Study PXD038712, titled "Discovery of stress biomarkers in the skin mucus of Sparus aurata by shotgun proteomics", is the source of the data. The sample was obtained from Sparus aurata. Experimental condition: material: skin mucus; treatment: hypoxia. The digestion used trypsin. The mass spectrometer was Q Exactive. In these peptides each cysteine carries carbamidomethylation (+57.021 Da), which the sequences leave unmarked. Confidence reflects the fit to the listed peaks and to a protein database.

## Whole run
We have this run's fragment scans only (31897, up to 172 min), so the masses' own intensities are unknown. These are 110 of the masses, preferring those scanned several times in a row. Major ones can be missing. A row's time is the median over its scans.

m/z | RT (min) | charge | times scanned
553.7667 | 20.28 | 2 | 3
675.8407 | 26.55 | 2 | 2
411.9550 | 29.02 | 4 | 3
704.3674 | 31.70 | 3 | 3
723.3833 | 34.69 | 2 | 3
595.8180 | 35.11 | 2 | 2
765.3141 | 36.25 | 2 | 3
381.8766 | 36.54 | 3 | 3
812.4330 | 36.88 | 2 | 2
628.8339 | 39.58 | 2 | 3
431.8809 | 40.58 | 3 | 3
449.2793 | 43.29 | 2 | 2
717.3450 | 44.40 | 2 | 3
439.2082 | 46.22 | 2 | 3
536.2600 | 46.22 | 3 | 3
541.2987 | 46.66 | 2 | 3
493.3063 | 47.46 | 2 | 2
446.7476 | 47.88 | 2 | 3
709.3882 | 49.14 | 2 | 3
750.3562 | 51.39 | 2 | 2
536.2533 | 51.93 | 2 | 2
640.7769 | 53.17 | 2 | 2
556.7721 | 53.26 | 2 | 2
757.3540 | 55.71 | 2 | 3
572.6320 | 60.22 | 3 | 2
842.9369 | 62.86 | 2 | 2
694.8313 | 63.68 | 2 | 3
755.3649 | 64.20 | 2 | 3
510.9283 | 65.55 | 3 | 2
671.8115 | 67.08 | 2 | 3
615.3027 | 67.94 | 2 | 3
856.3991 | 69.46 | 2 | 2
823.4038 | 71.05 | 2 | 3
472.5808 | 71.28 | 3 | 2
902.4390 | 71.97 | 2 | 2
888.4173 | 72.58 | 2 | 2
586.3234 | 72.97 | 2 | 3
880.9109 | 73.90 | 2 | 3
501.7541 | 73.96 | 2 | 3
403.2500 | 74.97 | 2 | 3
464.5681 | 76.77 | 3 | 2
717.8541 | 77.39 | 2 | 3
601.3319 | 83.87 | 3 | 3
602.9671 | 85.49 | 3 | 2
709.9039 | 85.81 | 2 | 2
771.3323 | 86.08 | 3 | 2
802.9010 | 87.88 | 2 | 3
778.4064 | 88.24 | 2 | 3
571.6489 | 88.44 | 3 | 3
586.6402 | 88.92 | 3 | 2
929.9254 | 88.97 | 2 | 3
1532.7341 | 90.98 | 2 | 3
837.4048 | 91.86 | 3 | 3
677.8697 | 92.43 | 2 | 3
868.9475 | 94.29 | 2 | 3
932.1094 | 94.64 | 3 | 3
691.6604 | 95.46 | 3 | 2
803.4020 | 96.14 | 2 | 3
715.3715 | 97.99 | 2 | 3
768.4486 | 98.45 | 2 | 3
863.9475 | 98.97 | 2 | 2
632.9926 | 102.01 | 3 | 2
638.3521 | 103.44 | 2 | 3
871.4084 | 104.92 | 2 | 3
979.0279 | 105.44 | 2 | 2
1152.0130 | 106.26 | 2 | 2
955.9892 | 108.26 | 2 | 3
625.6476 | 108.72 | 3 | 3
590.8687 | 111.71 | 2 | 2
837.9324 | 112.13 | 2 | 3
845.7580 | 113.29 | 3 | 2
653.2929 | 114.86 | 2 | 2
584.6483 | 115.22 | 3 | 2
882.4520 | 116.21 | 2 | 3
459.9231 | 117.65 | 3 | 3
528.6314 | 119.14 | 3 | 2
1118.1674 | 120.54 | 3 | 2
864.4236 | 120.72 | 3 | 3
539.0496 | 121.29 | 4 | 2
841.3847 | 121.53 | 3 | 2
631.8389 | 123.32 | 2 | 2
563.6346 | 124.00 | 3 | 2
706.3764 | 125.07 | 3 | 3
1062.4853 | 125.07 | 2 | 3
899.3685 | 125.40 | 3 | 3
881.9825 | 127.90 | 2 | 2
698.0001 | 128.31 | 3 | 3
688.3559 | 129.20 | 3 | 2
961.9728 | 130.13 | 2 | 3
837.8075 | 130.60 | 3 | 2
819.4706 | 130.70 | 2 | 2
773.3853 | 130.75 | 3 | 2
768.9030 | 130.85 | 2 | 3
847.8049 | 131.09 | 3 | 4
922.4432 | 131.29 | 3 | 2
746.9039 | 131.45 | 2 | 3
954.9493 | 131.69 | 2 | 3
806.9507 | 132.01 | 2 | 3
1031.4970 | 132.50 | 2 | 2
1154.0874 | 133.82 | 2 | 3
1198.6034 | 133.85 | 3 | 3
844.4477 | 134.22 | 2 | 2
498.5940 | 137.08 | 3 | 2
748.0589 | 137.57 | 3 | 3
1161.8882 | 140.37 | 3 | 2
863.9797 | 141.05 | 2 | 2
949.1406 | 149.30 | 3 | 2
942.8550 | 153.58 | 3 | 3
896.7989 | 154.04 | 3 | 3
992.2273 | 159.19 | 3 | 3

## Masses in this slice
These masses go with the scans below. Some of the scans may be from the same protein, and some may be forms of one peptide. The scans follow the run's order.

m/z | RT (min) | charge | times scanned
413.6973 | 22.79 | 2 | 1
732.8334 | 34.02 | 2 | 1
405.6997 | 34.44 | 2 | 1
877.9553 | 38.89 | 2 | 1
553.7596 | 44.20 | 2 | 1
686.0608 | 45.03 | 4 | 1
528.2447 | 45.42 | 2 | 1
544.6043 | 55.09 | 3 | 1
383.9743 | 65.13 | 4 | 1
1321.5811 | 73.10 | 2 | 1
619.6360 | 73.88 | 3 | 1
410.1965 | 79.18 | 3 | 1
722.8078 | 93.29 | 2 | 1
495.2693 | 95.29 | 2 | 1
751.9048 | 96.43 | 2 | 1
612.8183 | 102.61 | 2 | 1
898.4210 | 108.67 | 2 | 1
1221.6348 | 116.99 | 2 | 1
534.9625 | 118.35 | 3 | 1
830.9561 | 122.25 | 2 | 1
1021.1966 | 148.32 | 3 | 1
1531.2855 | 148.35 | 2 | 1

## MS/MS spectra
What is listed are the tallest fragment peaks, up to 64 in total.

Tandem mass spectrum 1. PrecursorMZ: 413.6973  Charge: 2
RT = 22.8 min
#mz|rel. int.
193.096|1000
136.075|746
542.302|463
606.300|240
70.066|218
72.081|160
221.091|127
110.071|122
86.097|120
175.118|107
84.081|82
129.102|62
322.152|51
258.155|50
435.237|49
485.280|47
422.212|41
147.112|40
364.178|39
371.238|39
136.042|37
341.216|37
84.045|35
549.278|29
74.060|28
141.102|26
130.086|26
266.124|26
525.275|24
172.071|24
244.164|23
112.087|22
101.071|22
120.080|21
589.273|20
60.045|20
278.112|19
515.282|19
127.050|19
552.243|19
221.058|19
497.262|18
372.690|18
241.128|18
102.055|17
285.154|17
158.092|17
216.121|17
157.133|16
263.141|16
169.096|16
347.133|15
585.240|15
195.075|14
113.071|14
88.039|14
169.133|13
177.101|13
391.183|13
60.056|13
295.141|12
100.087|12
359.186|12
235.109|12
Peaks accounted for: 193.096 is a2; 136.075 is imm Y; 542.302 is y5-CH4SO; 606.300 is y5; 221.091 is b2; 86.097 is imm L/I; 175.118 is y1; 322.152 is y2; 258.155 is y2-CH4SO; 435.237 is y3; 485.280 is y4-CH4SO; 371.238 is y3-CH4SO; 549.278 is y4; 172.071 is int. GN; 112.087 is imm R-NH3; 589.273 is y5-NH3; 278.112 is b3; 285.154 is int. GNI; 158.092 is y1-NH3; 295.141 is y5-NH3^2
Rank 1: GYGNIM(+15.99)R [99%]

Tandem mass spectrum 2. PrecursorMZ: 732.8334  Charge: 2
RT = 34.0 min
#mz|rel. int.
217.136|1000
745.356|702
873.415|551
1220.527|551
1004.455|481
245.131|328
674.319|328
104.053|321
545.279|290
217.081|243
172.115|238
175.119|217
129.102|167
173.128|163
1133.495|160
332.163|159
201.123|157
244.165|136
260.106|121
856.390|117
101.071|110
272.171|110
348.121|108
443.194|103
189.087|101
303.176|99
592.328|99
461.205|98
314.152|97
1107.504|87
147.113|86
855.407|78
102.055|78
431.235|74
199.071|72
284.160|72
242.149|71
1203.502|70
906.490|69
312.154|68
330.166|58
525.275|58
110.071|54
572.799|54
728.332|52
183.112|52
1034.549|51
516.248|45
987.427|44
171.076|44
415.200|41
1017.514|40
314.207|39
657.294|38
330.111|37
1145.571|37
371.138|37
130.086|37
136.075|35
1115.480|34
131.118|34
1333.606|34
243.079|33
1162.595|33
Peaks accounted for: 217.136 is a2; 745.356 is y6; 873.415 is y7; 1220.527 is y10; 1004.455 is y8; 245.131 is b2; 674.319 is y5; 104.053 is imm M; 545.279 is y4; 217.081 is int. SE; 175.119 is y1; 173.128 is int. LS-CO; 1133.495 is y9; 332.163 is b3; 201.123 is int. LS; 260.106 is int. MQ; 856.390 is y7-NH3; 101.071 is imm Q; 348.121 is int. SEM; 443.194 is b4-H2O; 189.087 is int. SE-CO; 303.176 is y2; 461.205 is b4; 314.152 is b3-H2O; 855.407 is y7-H2O; 102.055 is imm E; 431.235 is y3; 199.071 is int. SE-H2O; 1203.502 is y10-NH3; 312.154 is int. LSE-H2O; 330.166 is int. LSE; 728.332 is y6-NH3; 183.112 is int. LS-H2O; 987.427 is y8-NH3; 657.294 is y5-NH3; 330.111 is int. SEM-H2O; 1115.480 is y9-H2O; 1333.606 is y11
Rank 1: MLSEMQAENQQR [99%]

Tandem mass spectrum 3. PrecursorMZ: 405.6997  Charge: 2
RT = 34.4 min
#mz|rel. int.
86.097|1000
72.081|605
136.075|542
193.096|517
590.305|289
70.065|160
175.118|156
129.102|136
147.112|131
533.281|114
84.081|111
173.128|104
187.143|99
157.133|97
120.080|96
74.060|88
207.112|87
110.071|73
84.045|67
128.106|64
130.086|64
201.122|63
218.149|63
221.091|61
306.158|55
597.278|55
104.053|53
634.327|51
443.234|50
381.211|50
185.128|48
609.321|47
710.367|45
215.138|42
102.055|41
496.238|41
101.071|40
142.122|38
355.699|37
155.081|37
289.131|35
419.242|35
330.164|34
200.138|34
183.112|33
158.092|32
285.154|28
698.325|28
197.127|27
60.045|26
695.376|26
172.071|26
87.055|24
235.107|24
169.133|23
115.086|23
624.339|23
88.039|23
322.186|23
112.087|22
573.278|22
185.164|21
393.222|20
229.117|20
Against scan 1, the neutral mass is about 16.00 Da lighter. Shared peaks include scan 1's b2 and y1. Shifted by that mass: scan 1's y2 to 306.158, y3 to 419.242, y4 to 533.281, y5 to 590.305.
Peaks accounted for: 86.097 is imm L/I; 136.075 is imm Y; 193.096 is a2; 590.305 is y5; 175.118 is y1; 533.281 is y4; 221.091 is b2; 306.158 is y2; 104.053 is imm M; 289.131 is y2-NH3; 419.242 is y3; 158.092 is y1-NH3; 285.154 is int. GNI; 172.071 is int. GN; 87.055 is imm N; 112.087 is imm R-NH3; 573.278 is y5-NH3
Rank 1: GYGNIMR [99%]

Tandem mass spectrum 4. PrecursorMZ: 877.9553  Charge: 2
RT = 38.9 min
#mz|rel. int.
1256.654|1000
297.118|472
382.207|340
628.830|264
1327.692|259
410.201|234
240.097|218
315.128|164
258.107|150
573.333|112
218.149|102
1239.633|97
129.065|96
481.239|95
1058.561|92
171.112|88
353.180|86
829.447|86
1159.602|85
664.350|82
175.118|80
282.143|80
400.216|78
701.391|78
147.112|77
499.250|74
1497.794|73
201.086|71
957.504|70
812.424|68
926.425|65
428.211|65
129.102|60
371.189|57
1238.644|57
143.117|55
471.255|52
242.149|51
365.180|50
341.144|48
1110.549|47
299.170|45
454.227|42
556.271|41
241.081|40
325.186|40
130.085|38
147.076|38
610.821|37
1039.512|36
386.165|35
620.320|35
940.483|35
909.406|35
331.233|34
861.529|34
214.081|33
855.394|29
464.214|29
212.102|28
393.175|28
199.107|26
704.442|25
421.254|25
Peaks accounted for: 1256.654 is y12; 297.118 is b3-H2O; 628.830 is y12^2; 1327.692 is y13; 410.201 is b4-H2O; 240.097 is b2-H2O; 315.128 is b3; 258.107 is b2; 573.333 is y6; 218.149 is y2; 1239.633 is y12-NH3; 481.239 is b5-H2O; 1058.561 is y10; 171.112 is int. GL; 829.447 is y8; 1159.602 is y11; 664.350 is y13^2; 400.216 is a4; 701.391 is y7; 147.112 is y1; 499.250 is b5; 1497.794 is y15; 957.504 is y9; 812.424 is y8-NH3; 428.211 is b4; 129.102 is y1-H2O; 371.189 is int. APTT; 1238.644 is y12-H2O; 143.117 is int. GL-CO; 471.255 is a5; 242.149 is int. GLA; 299.170 is int. QGL; 556.271 is int. PTTQQ; 241.081 is b2-NH3; 130.085 is y1-NH3; 620.320 is y12-NH3^2; 940.483 is y9-NH3; 331.233 is y3; 199.107 is int. PT
Rank 1: EQGLAPTTQQQGNALAK [99%]

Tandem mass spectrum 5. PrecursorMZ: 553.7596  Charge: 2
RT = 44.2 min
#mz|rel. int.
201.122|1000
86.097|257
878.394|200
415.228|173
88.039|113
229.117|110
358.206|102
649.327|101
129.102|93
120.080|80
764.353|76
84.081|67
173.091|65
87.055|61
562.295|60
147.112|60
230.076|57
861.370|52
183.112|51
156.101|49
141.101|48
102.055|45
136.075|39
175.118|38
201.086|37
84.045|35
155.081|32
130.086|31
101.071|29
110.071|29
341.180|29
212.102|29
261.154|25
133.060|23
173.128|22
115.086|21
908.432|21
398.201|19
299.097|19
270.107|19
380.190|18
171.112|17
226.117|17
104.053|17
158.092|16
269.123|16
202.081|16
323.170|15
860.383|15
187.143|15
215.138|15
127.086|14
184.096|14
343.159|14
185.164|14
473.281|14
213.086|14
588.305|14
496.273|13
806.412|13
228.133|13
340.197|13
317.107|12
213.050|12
Peaks accounted for: 201.122 is a2; 86.097 is imm L/I; 878.394 is y8; 415.228 is y4; 88.039 is a1; 229.117 is b2; 358.206 is y3; 649.327 is y6; 129.102 is y1-H2O; 120.080 is imm F; 764.353 is y7; 84.081 is imm K-NH3; 87.055 is imm N; 562.295 is y5; 147.112 is y1; 230.076 is int. ND; 861.370 is y8-NH3; 155.081 is int. GP; 130.086 is y1-NH3; 341.180 is y3-NH3; 212.102 is int. PN; 261.154 is y2; 398.201 is y4-NH3; 299.097 is int. NDS-H2O; 269.123 is int. GPN; 202.081 is int. ND-CO; 860.383 is y8-H2O; 127.086 is int. GP-CO; 343.159 is b3; 228.133 is int. IN; 340.197 is y3-H2O; 317.107 is int. NDS
Rank 1: DINDSFGPNK [99%]

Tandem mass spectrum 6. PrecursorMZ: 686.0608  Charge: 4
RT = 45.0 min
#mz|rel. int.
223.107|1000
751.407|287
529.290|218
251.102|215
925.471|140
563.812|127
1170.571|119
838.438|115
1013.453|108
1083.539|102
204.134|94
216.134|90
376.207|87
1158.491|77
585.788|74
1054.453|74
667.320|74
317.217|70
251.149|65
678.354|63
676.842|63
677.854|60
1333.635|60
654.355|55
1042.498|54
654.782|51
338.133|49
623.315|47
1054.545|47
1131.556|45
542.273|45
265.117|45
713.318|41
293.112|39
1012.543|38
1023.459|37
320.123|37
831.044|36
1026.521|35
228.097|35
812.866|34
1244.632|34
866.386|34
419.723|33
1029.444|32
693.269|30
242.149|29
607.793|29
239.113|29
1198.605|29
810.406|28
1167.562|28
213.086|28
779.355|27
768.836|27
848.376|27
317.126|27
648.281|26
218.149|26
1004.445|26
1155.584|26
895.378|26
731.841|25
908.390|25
Peaks accounted for: no assignments
Rank 1: not identified

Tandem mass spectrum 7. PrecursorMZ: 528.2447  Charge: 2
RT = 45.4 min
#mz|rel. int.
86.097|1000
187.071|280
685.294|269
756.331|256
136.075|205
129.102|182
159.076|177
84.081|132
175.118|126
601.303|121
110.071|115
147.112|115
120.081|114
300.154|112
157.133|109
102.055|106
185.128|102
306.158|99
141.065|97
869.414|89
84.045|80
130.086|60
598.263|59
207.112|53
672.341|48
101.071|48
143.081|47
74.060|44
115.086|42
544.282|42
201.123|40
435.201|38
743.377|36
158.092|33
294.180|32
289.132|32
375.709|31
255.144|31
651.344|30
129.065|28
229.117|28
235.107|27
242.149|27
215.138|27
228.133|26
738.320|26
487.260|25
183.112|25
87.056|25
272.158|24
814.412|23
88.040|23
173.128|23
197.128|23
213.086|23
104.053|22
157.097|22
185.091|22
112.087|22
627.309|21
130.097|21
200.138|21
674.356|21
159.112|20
Peaks accounted for: 86.097 is imm L/I; 187.071 is b2; 685.294 is y5; 756.331 is y6; 136.075 is imm Y; 159.076 is a2; 175.118 is y1; 300.154 is b3; 157.133 is int. LA-CO; 102.055 is imm E; 185.128 is int. LA; 306.158 is y2; 869.414 is y7; 84.045 is imm E-H2O; 598.263 is y4; 435.201 is y3; 158.092 is y1-NH3; 289.132 is y2-NH3; 738.320 is y6-H2O; 272.158 is a3; 104.053 is imm M; 112.087 is imm R-NH3
Rank 1: GELASYEMR [99%]

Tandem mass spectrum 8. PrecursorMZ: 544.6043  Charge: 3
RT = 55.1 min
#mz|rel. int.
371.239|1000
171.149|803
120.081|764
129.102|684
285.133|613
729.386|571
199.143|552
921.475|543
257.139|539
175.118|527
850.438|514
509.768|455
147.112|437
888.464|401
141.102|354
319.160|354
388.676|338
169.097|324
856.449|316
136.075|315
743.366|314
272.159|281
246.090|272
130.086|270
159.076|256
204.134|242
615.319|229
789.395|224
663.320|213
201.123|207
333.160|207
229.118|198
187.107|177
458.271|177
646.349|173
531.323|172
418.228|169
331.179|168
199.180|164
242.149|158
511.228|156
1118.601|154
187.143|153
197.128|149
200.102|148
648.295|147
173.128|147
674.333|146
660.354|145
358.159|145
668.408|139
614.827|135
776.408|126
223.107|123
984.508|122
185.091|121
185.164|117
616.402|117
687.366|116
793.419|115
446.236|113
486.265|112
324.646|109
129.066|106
Peaks accounted for: 371.239 is y3; 120.081 is imm F; 285.133 is b2; 257.139 is a2; 175.118 is y1; 388.676 is b6^2; 856.449 is y7; 743.366 is y6; 511.228 is b4; 674.333 is y11^2; 984.508 is y8; 486.265 is y4; 324.646 is b5^2
Rank 1: HFPEHQLQEDPVR [99%]

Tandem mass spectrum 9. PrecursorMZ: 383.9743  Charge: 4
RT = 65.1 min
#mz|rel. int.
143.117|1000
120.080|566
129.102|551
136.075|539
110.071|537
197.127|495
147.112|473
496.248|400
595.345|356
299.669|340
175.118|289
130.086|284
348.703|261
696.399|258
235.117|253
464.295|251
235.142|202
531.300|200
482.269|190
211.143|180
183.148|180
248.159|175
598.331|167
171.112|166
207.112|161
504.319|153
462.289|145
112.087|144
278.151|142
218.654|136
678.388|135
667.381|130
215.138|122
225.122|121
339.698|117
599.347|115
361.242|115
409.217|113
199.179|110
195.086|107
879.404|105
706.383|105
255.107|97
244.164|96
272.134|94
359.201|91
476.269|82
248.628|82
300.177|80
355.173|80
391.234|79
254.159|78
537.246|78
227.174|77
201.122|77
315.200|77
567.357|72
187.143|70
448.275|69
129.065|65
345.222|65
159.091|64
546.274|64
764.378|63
Peaks accounted for: 129.102 is y1-H2O; 110.071 is imm H; 147.112 is y1; 496.248 is b4-H2O; 130.086 is y1-NH3; 348.703 is y6^2; 696.399 is y6; 482.269 is int. LDRP; 248.159 is y2; 462.289 is y4; 112.087 is imm R-NH3; 678.388 is y6-H2O; 215.138 is a2; 225.122 is b2-H2O; 339.698 is y6-H2O^2; 599.347 is y5; 361.242 is y3; 706.383 is b6-H2O; 248.628 is b4-H2O^2; 300.177 is y5^2
Rank 1: ELDRPLIPHTLTK [99%]

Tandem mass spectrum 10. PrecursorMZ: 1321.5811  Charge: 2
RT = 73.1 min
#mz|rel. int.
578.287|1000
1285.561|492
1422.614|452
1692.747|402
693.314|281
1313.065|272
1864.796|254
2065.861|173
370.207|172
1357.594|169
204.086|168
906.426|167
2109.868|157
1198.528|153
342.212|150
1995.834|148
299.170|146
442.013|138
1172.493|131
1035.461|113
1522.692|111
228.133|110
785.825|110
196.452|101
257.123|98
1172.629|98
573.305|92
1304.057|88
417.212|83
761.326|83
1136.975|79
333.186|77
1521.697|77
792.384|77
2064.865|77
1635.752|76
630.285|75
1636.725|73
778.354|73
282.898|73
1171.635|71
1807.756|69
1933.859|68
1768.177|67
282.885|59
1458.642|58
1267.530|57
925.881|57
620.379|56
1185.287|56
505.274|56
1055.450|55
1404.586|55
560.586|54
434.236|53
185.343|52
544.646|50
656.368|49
Peaks accounted for: 578.287 is y6; 1285.561 is y12; 1422.614 is y13; 1692.747 is y16; 693.314 is y7; 1313.065 is precursor-NH3^2; 1864.796 is y18; 2065.861 is b20+i; 370.207 is b5; 1357.594 is b14; 906.426 is y9; 2109.868 is y20; 1198.528 is y11; 342.212 is a5; 1995.834 is y19; 299.170 is b4; 1172.493 is y22^2; 1035.461 is y10; 1522.692 is y14+i; 228.133 is b3; 417.212 is y4-NH3; 761.326 is b8-NH3; 1136.975 is y21^2; 333.186 is y3; 1521.697 is y14; 792.384 is y8; 2064.865 is b20; 630.285 is b7-NH3; 778.354 is b8; 1807.756 is y17; 925.881 is b18^2; 1055.450 is y20^2; 434.236 is y4
Rank 1: GGIAAYNMGDGNVHSYENVDGSTTGR [99%]

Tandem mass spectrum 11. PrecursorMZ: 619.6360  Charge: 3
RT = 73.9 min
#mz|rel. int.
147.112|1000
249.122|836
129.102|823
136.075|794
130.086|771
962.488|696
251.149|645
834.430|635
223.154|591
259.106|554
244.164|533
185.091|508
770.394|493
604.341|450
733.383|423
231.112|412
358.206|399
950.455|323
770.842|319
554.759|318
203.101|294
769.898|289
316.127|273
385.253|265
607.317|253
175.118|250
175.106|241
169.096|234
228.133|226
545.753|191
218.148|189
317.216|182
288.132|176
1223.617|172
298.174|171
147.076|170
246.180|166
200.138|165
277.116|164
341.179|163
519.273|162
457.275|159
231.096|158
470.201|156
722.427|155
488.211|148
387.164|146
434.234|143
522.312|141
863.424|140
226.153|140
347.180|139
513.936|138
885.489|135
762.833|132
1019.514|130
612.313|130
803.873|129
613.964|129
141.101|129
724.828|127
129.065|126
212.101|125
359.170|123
Peaks accounted for: 147.112 is y1; 129.102 is y1-H2O; 136.075 is imm Y; 130.086 is y1-NH3; 251.149 is b2; 223.154 is a2; 950.455 is y9; 770.842 is b13^2; 554.759 is b9^2; 607.317 is b5; 545.753 is b9-H2O^2; 317.216 is y3; 246.180 is y2; 519.273 is y5; 863.424 is y8; 347.180 is b3-H2O; 803.873 is y14^2
Rank 1: HLNLEYHSNMVSDAVK [99%]

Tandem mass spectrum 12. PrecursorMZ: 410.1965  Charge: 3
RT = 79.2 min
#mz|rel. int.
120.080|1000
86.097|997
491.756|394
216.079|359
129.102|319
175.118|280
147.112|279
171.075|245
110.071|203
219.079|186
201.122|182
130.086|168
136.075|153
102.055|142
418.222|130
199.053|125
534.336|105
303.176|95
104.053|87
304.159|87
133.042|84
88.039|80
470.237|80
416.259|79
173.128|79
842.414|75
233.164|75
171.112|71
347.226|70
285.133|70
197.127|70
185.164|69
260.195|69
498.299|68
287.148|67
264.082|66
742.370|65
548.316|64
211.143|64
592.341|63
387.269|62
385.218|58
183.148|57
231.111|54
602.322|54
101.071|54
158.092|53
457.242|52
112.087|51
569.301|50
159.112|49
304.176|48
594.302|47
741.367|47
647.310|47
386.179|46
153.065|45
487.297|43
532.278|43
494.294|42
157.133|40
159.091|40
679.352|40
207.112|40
Peaks accounted for: 120.080 is imm F; 491.756 is y7^2; 175.118 is y1; 219.079 is a2; 102.055 is imm E; 418.222 is y6^2; 104.053 is imm M; 304.159 is y2; 88.039 is a1; 385.218 is int. RVE; 158.092 is y1-NH3; 112.087 is imm R-NH3
Rank 1: DMFFRVEER [99%]

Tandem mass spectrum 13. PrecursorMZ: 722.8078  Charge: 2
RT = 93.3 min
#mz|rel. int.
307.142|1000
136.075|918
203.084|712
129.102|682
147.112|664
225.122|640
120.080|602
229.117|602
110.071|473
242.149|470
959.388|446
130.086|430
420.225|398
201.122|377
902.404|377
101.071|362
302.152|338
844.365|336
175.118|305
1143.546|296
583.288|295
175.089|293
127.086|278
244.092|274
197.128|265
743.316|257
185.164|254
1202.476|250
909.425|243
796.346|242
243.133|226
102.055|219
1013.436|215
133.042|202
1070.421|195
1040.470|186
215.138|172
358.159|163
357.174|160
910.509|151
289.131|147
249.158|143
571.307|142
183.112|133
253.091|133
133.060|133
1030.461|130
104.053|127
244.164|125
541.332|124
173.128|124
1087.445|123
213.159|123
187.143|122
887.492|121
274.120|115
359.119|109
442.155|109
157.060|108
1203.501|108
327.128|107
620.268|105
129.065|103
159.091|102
Peaks accounted for: 307.142 is y2; 136.075 is imm Y; 129.102 is y1-H2O; 147.112 is y1; 225.122 is b2-H2O; 959.388 is y7; 130.086 is y1-NH3; 420.225 is y3; 101.071 is imm Q; 844.365 is y6; 583.288 is y4; 743.316 is y5; 1202.476 is y9; 243.133 is b2; 102.055 is a1; 133.042 is imm C(cam); 1070.421 is y8-NH3; 215.138 is a2; 358.159 is b3; 357.174 is int. LDQ; 289.131 is y2-H2O; 1087.445 is y8; 359.119 is int. DQD
Rank 1: (+42.01)-SLDQDTCYLCK [99%]

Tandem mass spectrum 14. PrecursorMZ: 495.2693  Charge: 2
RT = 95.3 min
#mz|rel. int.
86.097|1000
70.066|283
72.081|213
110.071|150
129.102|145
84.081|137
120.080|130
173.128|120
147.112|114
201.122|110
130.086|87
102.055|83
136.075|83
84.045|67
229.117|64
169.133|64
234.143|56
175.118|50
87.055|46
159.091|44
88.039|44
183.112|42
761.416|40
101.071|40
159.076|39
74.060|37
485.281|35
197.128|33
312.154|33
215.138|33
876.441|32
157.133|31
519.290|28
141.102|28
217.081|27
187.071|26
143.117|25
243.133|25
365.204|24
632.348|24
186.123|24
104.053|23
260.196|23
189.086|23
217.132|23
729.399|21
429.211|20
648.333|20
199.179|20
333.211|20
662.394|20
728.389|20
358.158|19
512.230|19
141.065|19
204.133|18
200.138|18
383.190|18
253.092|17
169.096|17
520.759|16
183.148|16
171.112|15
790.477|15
Peaks accounted for: 86.097 is imm L/I; 72.081 is imm V; 129.102 is y1-H2O; 84.081 is imm K-NH3; 147.112 is y1; 201.122 is a2; 130.086 is y1-NH3; 102.055 is imm E; 84.045 is imm E-H2O; 229.117 is b2; 234.143 is y2; 159.091 is imm W; 88.039 is imm D; 761.416 is y6; 215.138 is int. LE-CO; 876.441 is y7; 519.290 is y4; 243.133 is int. LE; 429.211 is int. LEW; 648.333 is y5; 333.211 is y3; 358.158 is int. DLE
Rank 1: LDLEWVSK [99%]

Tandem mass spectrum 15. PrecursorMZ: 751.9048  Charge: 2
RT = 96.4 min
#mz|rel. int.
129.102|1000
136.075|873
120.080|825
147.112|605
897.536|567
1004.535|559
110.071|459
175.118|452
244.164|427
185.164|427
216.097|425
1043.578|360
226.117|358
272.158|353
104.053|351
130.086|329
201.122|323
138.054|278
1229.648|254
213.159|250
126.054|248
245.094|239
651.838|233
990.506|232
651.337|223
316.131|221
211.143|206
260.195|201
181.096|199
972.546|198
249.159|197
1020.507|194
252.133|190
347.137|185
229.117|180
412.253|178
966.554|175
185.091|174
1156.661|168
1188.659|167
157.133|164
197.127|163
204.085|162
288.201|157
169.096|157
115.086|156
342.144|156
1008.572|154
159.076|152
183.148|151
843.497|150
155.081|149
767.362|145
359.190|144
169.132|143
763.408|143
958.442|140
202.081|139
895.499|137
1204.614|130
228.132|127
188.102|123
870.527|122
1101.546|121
Peaks accounted for: 129.102 is y1-H2O; 147.112 is y1; 216.097 is b2; 1043.578 is y9; 104.053 is imm M; 130.086 is y1-NH3; 972.546 is y8; 347.137 is b3; 1156.661 is y10; 843.497 is y7; 188.102 is a2
Rank 1: NTMLAEAVEQLRK [98%]

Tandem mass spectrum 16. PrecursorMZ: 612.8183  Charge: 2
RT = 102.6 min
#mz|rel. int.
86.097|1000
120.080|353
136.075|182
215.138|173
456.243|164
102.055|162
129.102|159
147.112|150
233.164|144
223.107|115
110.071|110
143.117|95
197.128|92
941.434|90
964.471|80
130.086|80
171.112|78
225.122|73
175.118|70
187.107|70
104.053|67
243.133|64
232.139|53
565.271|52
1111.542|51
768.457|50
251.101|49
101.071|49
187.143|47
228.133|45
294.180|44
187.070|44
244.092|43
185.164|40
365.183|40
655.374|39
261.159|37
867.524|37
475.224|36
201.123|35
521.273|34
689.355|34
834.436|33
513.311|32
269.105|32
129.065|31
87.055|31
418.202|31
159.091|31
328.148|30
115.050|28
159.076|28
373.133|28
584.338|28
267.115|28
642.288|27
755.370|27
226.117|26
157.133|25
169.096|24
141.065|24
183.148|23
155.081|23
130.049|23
Peaks accounted for: 86.097 is imm L/I; 120.080 is imm F; 129.102 is y1-H2O; 147.112 is y1; 233.164 is a2; 143.117 is int. LG-CO; 964.471 is y10; 130.086 is y1-NH3; 171.112 is int. LG; 187.107 is int. VS; 104.053 is imm M; 1111.542 is y11; 365.183 is y3; 261.159 is b2; 521.273 is y5; 159.076 is int. SA; 169.096 is int. VS-H2O; 141.065 is int. SA-H2O
Rank 1: LFGDSALGVSMK [80%]; IGIGELCFTSK [5%]

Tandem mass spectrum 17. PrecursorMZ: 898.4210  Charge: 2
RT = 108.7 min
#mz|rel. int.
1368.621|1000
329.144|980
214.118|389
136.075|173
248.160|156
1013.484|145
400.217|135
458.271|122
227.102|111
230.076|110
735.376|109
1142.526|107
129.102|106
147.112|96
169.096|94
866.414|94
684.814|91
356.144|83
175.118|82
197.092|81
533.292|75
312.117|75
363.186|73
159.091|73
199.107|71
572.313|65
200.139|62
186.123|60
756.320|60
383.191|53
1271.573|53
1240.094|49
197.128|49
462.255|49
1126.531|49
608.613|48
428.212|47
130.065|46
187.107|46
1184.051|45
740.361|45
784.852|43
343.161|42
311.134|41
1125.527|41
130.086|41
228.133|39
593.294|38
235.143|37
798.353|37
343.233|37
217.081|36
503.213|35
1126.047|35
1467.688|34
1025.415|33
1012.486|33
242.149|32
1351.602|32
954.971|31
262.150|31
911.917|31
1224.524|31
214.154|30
Peaks accounted for: 1368.621 is y11; 329.144 is b3; 214.118 is b2; 136.075 is imm Y; 1013.484 is y8; 400.217 is a4; 458.271 is y4; 227.102 is int. PE; 230.076 is int. ND; 735.376 is y6; 1142.526 is y9; 169.096 is int. VS-H2O; 866.414 is y7; 684.814 is y11^2; 356.144 is int. PEE; 175.118 is y1; 197.092 is b2-NH3; 312.117 is b3-NH3; 199.107 is int. PE-CO; 572.313 is y5; 186.123 is a2; 1271.573 is y10; 197.128 is int. VP; 428.212 is b4; 187.107 is int. VS; 311.134 is b3-H2O; 503.213 is int. PEEF; 1467.688 is y12; 1351.602 is y11-NH3; 262.150 is y2; 1224.524 is b10
Rank 1: VNDVPEEFMYNPVSR [99%]

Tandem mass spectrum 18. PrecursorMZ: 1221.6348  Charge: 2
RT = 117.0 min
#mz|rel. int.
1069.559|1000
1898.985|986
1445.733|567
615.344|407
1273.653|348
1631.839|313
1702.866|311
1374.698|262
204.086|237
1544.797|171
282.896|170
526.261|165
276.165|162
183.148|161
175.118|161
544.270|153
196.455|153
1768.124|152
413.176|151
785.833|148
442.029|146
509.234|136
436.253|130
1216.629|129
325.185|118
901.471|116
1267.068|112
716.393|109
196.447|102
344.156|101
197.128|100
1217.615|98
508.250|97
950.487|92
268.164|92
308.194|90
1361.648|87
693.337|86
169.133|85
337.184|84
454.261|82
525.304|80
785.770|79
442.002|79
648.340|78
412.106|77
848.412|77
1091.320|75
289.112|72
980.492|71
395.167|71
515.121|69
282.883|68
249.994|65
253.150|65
Peaks accounted for: 1069.559 is y10; 1898.985 is y19; 1445.733 is y14; 615.344 is y5; 1273.653 is y12; 1631.839 is y16; 1702.866 is y17; 1374.698 is y13; 1544.797 is y15; 526.261 is b6-H2O; 276.165 is y2; 175.118 is y1; 544.270 is b6; 413.176 is b5-H2O; 1216.629 is y11; 901.471 is y8; 716.393 is y6; 344.156 is b4; 197.128 is int. PV; 268.164 is int. PVA; 169.133 is int. PV-CO; 454.261 is int. PVASV; 525.304 is int. PVASVA; 289.112 is int. NSS; 980.492 is b11-NH3
Rank 1: AANSSLPVASVATGFPAGQTPLETR [99%]

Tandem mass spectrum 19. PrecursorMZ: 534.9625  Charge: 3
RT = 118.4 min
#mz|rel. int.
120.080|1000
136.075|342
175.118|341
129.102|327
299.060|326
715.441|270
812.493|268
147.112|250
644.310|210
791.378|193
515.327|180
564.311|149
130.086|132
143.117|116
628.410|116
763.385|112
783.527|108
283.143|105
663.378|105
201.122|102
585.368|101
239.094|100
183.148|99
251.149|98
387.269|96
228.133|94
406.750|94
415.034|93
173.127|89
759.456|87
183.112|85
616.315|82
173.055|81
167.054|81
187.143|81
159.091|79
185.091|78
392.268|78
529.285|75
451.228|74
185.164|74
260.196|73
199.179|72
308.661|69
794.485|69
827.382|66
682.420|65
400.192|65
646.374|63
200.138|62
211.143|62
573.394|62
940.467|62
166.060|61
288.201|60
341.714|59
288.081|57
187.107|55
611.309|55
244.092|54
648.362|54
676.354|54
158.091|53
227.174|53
Peaks accounted for: 120.080 is imm F; 175.118 is y1; 715.441 is y6; 812.493 is y7; 644.310 is b5; 791.378 is b6; 515.327 is y4; 628.410 is y5; 763.385 is a6; 387.269 is y3; 406.750 is y7^2; 616.315 is a5; 529.285 is precursor-NH3^3; 794.485 is y7-H2O; 400.192 is b3; 288.201 is y2; 244.092 is b2; 158.091 is y1-NH3
Rank 1: DQRPFFPSLQVIR [99%]

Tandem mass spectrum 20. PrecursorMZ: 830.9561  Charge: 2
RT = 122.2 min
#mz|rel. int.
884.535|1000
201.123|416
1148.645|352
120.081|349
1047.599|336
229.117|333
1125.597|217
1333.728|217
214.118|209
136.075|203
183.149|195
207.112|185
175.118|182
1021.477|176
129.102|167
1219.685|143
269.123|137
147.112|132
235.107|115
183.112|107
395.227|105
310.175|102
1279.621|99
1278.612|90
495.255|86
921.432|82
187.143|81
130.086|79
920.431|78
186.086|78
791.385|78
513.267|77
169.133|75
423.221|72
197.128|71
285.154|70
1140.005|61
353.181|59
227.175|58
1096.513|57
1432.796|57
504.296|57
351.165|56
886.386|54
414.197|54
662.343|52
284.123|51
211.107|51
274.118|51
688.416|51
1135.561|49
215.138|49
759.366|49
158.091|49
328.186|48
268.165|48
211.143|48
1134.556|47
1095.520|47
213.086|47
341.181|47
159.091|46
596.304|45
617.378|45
Peaks accounted for: 884.535 is y8; 201.123 is a2; 1148.645 is y10; 1047.599 is y9; 229.117 is b2; 1333.728 is y12; 214.118 is int. VN; 136.075 is imm Y; 175.118 is y1; 1219.685 is y11; 310.175 is b3-H2O; 495.255 is b5-H2O; 186.086 is int. NA; 513.267 is b5; 169.133 is int. PV-CO; 197.128 is int. PV; 285.154 is int. VNA; 1432.796 is y13; 504.296 is y4; 211.107 is b2-H2O; 688.416 is y6; 759.366 is b7-H2O; 158.091 is y1-NH3; 328.186 is b3; 268.165 is int. PVA; 596.304 is b6-H2O; 617.378 is y5
Rank 1: EVVNATYPVAIVMVR [99%]

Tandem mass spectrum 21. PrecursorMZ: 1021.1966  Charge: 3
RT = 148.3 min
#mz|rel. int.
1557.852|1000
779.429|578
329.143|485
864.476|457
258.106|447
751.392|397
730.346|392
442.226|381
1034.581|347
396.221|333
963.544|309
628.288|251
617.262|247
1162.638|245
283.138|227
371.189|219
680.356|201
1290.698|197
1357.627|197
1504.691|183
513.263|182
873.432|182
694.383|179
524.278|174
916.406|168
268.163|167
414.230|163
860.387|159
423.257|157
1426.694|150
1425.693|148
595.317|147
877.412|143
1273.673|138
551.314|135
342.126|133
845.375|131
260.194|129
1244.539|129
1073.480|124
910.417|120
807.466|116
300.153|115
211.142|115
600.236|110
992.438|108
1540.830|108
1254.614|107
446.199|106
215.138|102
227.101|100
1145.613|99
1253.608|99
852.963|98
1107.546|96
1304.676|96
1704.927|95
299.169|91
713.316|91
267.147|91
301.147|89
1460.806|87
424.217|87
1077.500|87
Peaks accounted for: 1557.852 is y14; 779.429 is y14^2; 329.143 is b4; 864.476 is y7; 258.106 is b3; 751.392 is y6; 442.226 is b5; 1034.581 is y9; 396.221 is int. PGLQ; 963.544 is y8; 628.288 is b7; 617.262 is int. PGQYGN; 1162.638 is y10; 283.138 is int. PGQ; 371.189 is int. ADAL; 680.356 is y5; 1290.698 is y11; 1357.627 is b14; 1504.691 is b15; 513.263 is b6; 524.278 is int. PGLQQ; 268.163 is int. PGL; 414.230 is a5; 423.257 is y3; 595.317 is int. PGLQQA; 1273.673 is y11-NH3; 551.314 is y4; 260.194 is y2; 1244.539 is b13; 1073.480 is b11; 910.417 is b10; 300.153 is int. DAL; 1540.830 is y14-NH3; 446.199 is int. PGQY; 1145.613 is y10-NH3; 852.963 is y15^2; 1704.927 is y15; 299.169 is int. GLQ; 301.147 is a4; 1460.806 is y13; 424.217 is b5-H2O
Rank 1: AADALADPGQYGNLFPGLQQAVLAEQYLK [99%]

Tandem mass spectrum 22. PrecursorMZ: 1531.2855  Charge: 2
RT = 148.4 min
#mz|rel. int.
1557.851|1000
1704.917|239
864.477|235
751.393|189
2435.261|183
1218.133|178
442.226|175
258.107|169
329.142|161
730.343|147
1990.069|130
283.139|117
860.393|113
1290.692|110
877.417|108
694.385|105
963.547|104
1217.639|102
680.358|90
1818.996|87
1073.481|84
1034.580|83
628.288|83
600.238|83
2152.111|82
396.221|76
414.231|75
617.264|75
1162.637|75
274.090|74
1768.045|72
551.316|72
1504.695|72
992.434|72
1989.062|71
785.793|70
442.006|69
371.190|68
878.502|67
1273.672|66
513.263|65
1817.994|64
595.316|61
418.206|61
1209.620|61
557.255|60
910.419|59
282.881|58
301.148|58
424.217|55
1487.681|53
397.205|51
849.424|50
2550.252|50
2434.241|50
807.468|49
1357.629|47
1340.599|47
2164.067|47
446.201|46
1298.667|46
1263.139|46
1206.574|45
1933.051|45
Same neutral mass as scan 21, at another charge and at about the same time. Recurring here: scan 21's y6, y7, y8, y9, y10, y11, y14 and y15.
Peaks accounted for: 1557.851 is y14; 1704.917 is y15; 864.477 is y7; 751.393 is y6; 1218.133 is y22^2+i; 442.226 is b5; 258.107 is b3; 329.142 is b4; 1990.069 is y18+i; 283.139 is int. PGQ; 1290.692 is y11; 963.547 is y8; 1217.639 is y22^2; 680.358 is y5; 1818.996 is y16+i; 1073.481 is b11; 1034.580 is y9; 628.288 is b7; 2152.111 is y19; 396.221 is int. PGLQ; 414.231 is a5; 617.264 is int. PGQYGN; 1162.637 is y10; 551.316 is y4; 1504.695 is b15; 1989.062 is y18; 371.190 is int. ADAL; 1273.672 is y11-NH3; 513.263 is b6; 1817.994 is y16; 595.316 is int. PGLQQA; 910.419 is b10; 301.148 is a4; 424.217 is b5-H2O; 1487.681 is b15-NH3; 397.205 is int. LADP; 2434.241 is y22; 1357.629 is b14; 1340.599 is b14-NH3; 446.201 is int. PGQY
Rank 1: AADALADPGQYGNLFPGLQQAVLAEQYLK [99%]

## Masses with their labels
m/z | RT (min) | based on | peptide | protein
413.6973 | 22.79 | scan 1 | GYGNIM(+15.99)R | Lysozyme g (A0A671VMJ6)
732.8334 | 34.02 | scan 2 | MLSEMQAENQQR | Tripartite motif containing 25, like (A0A671Z068)
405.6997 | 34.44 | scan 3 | GYGNIMR | Lysozyme g (A0A671VMJ6)
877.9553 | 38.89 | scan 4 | EQGLAPTTQQQGNALAK | rhogd
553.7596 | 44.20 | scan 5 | DINDSFGPNK | DNPEP
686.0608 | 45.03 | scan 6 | unknown | -
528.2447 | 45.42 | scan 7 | GELASYEMR | IDH3B
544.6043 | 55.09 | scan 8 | HFPEHQLQEDPVR | HYOU1
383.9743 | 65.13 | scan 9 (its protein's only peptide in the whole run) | ELDRPLIPHTLTK | PRCC (rests on one peptide)
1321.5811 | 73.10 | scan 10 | GGIAAYNMGDGNVHSYENVDGSTTGR | a variant or close relative of Lysozyme g (A0A671VMJ6)
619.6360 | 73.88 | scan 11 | HLNLEYHSNMVSDAVK | IDH3B
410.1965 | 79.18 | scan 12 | DMFFRVEER | HYOU1
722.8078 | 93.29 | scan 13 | (+42.01)-SLDQDTCYLCK | ftr83
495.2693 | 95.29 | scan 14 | LDLEWVSK | DERA
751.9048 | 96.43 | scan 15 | NTMLAEAVEQLRK | Tripartite motif containing 25, like (A0A671Z068)
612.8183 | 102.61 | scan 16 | LFGDSALGVSMK (uncertain) | HYOU1, if the peptide is right
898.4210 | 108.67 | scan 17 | VNDVPEEFMYNPVSR | SEC24A
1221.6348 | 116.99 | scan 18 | AANSSLPVASVATGFPAGQTPLETR | DERA
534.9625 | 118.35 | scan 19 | DQRPFFPSLQVIR | SEC24A
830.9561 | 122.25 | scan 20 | EVVNATYPVAIVMVR | DERA
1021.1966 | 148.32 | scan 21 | AADALADPGQYGNLFPGLQQAVLAEQYLK | Coatomer subunit beta' (A0A671W6E6)
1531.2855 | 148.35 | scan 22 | AADALADPGQYGNLFPGLQQAVLAEQYLK | Coatomer subunit beta' (A0A671W6E6)

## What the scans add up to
- Scans 1, 3 and 10: 2 peptides of Lysozyme g (LOC115585860, A0A671VMJ6) or of its close relatives.
- Scans 2 and 15: 2 peptides of Tripartite motif containing 25, like (A0A671Z068). These scans cover residues 68-80 and 213-224 of its 442 residues.
- Scans 7 and 11: 2 peptides of Isocitrate dehydrogenase [NAD] subunit, mitochondrial (IDH3B, A0A671UD41). These scans cover residues 127-135 and 339-354 of its 390 residues.
- Scans 8 and 12: 2 peptides of Hypoxia up-regulated protein 1 (HYOU1, A0A671VD86). These scans cover residues 112-124 and 791-799 of its 989 residues. Scan 16 may belong here too.
- Scans 14, 18 and 20: 3 peptides of Deoxyribose-phosphate aldolase (DERA, A0A671TPJ9). These scans cover residues 10-17, 115-139 and 224-238 of its 334 residues.
- Scans 17 and 19: 2 peptides of SEC24 homolog A, COPII coat complex component (SEC24A, A0A671Y534). These scans cover residues 496-510 and 1083-1095 of its 1132 residues.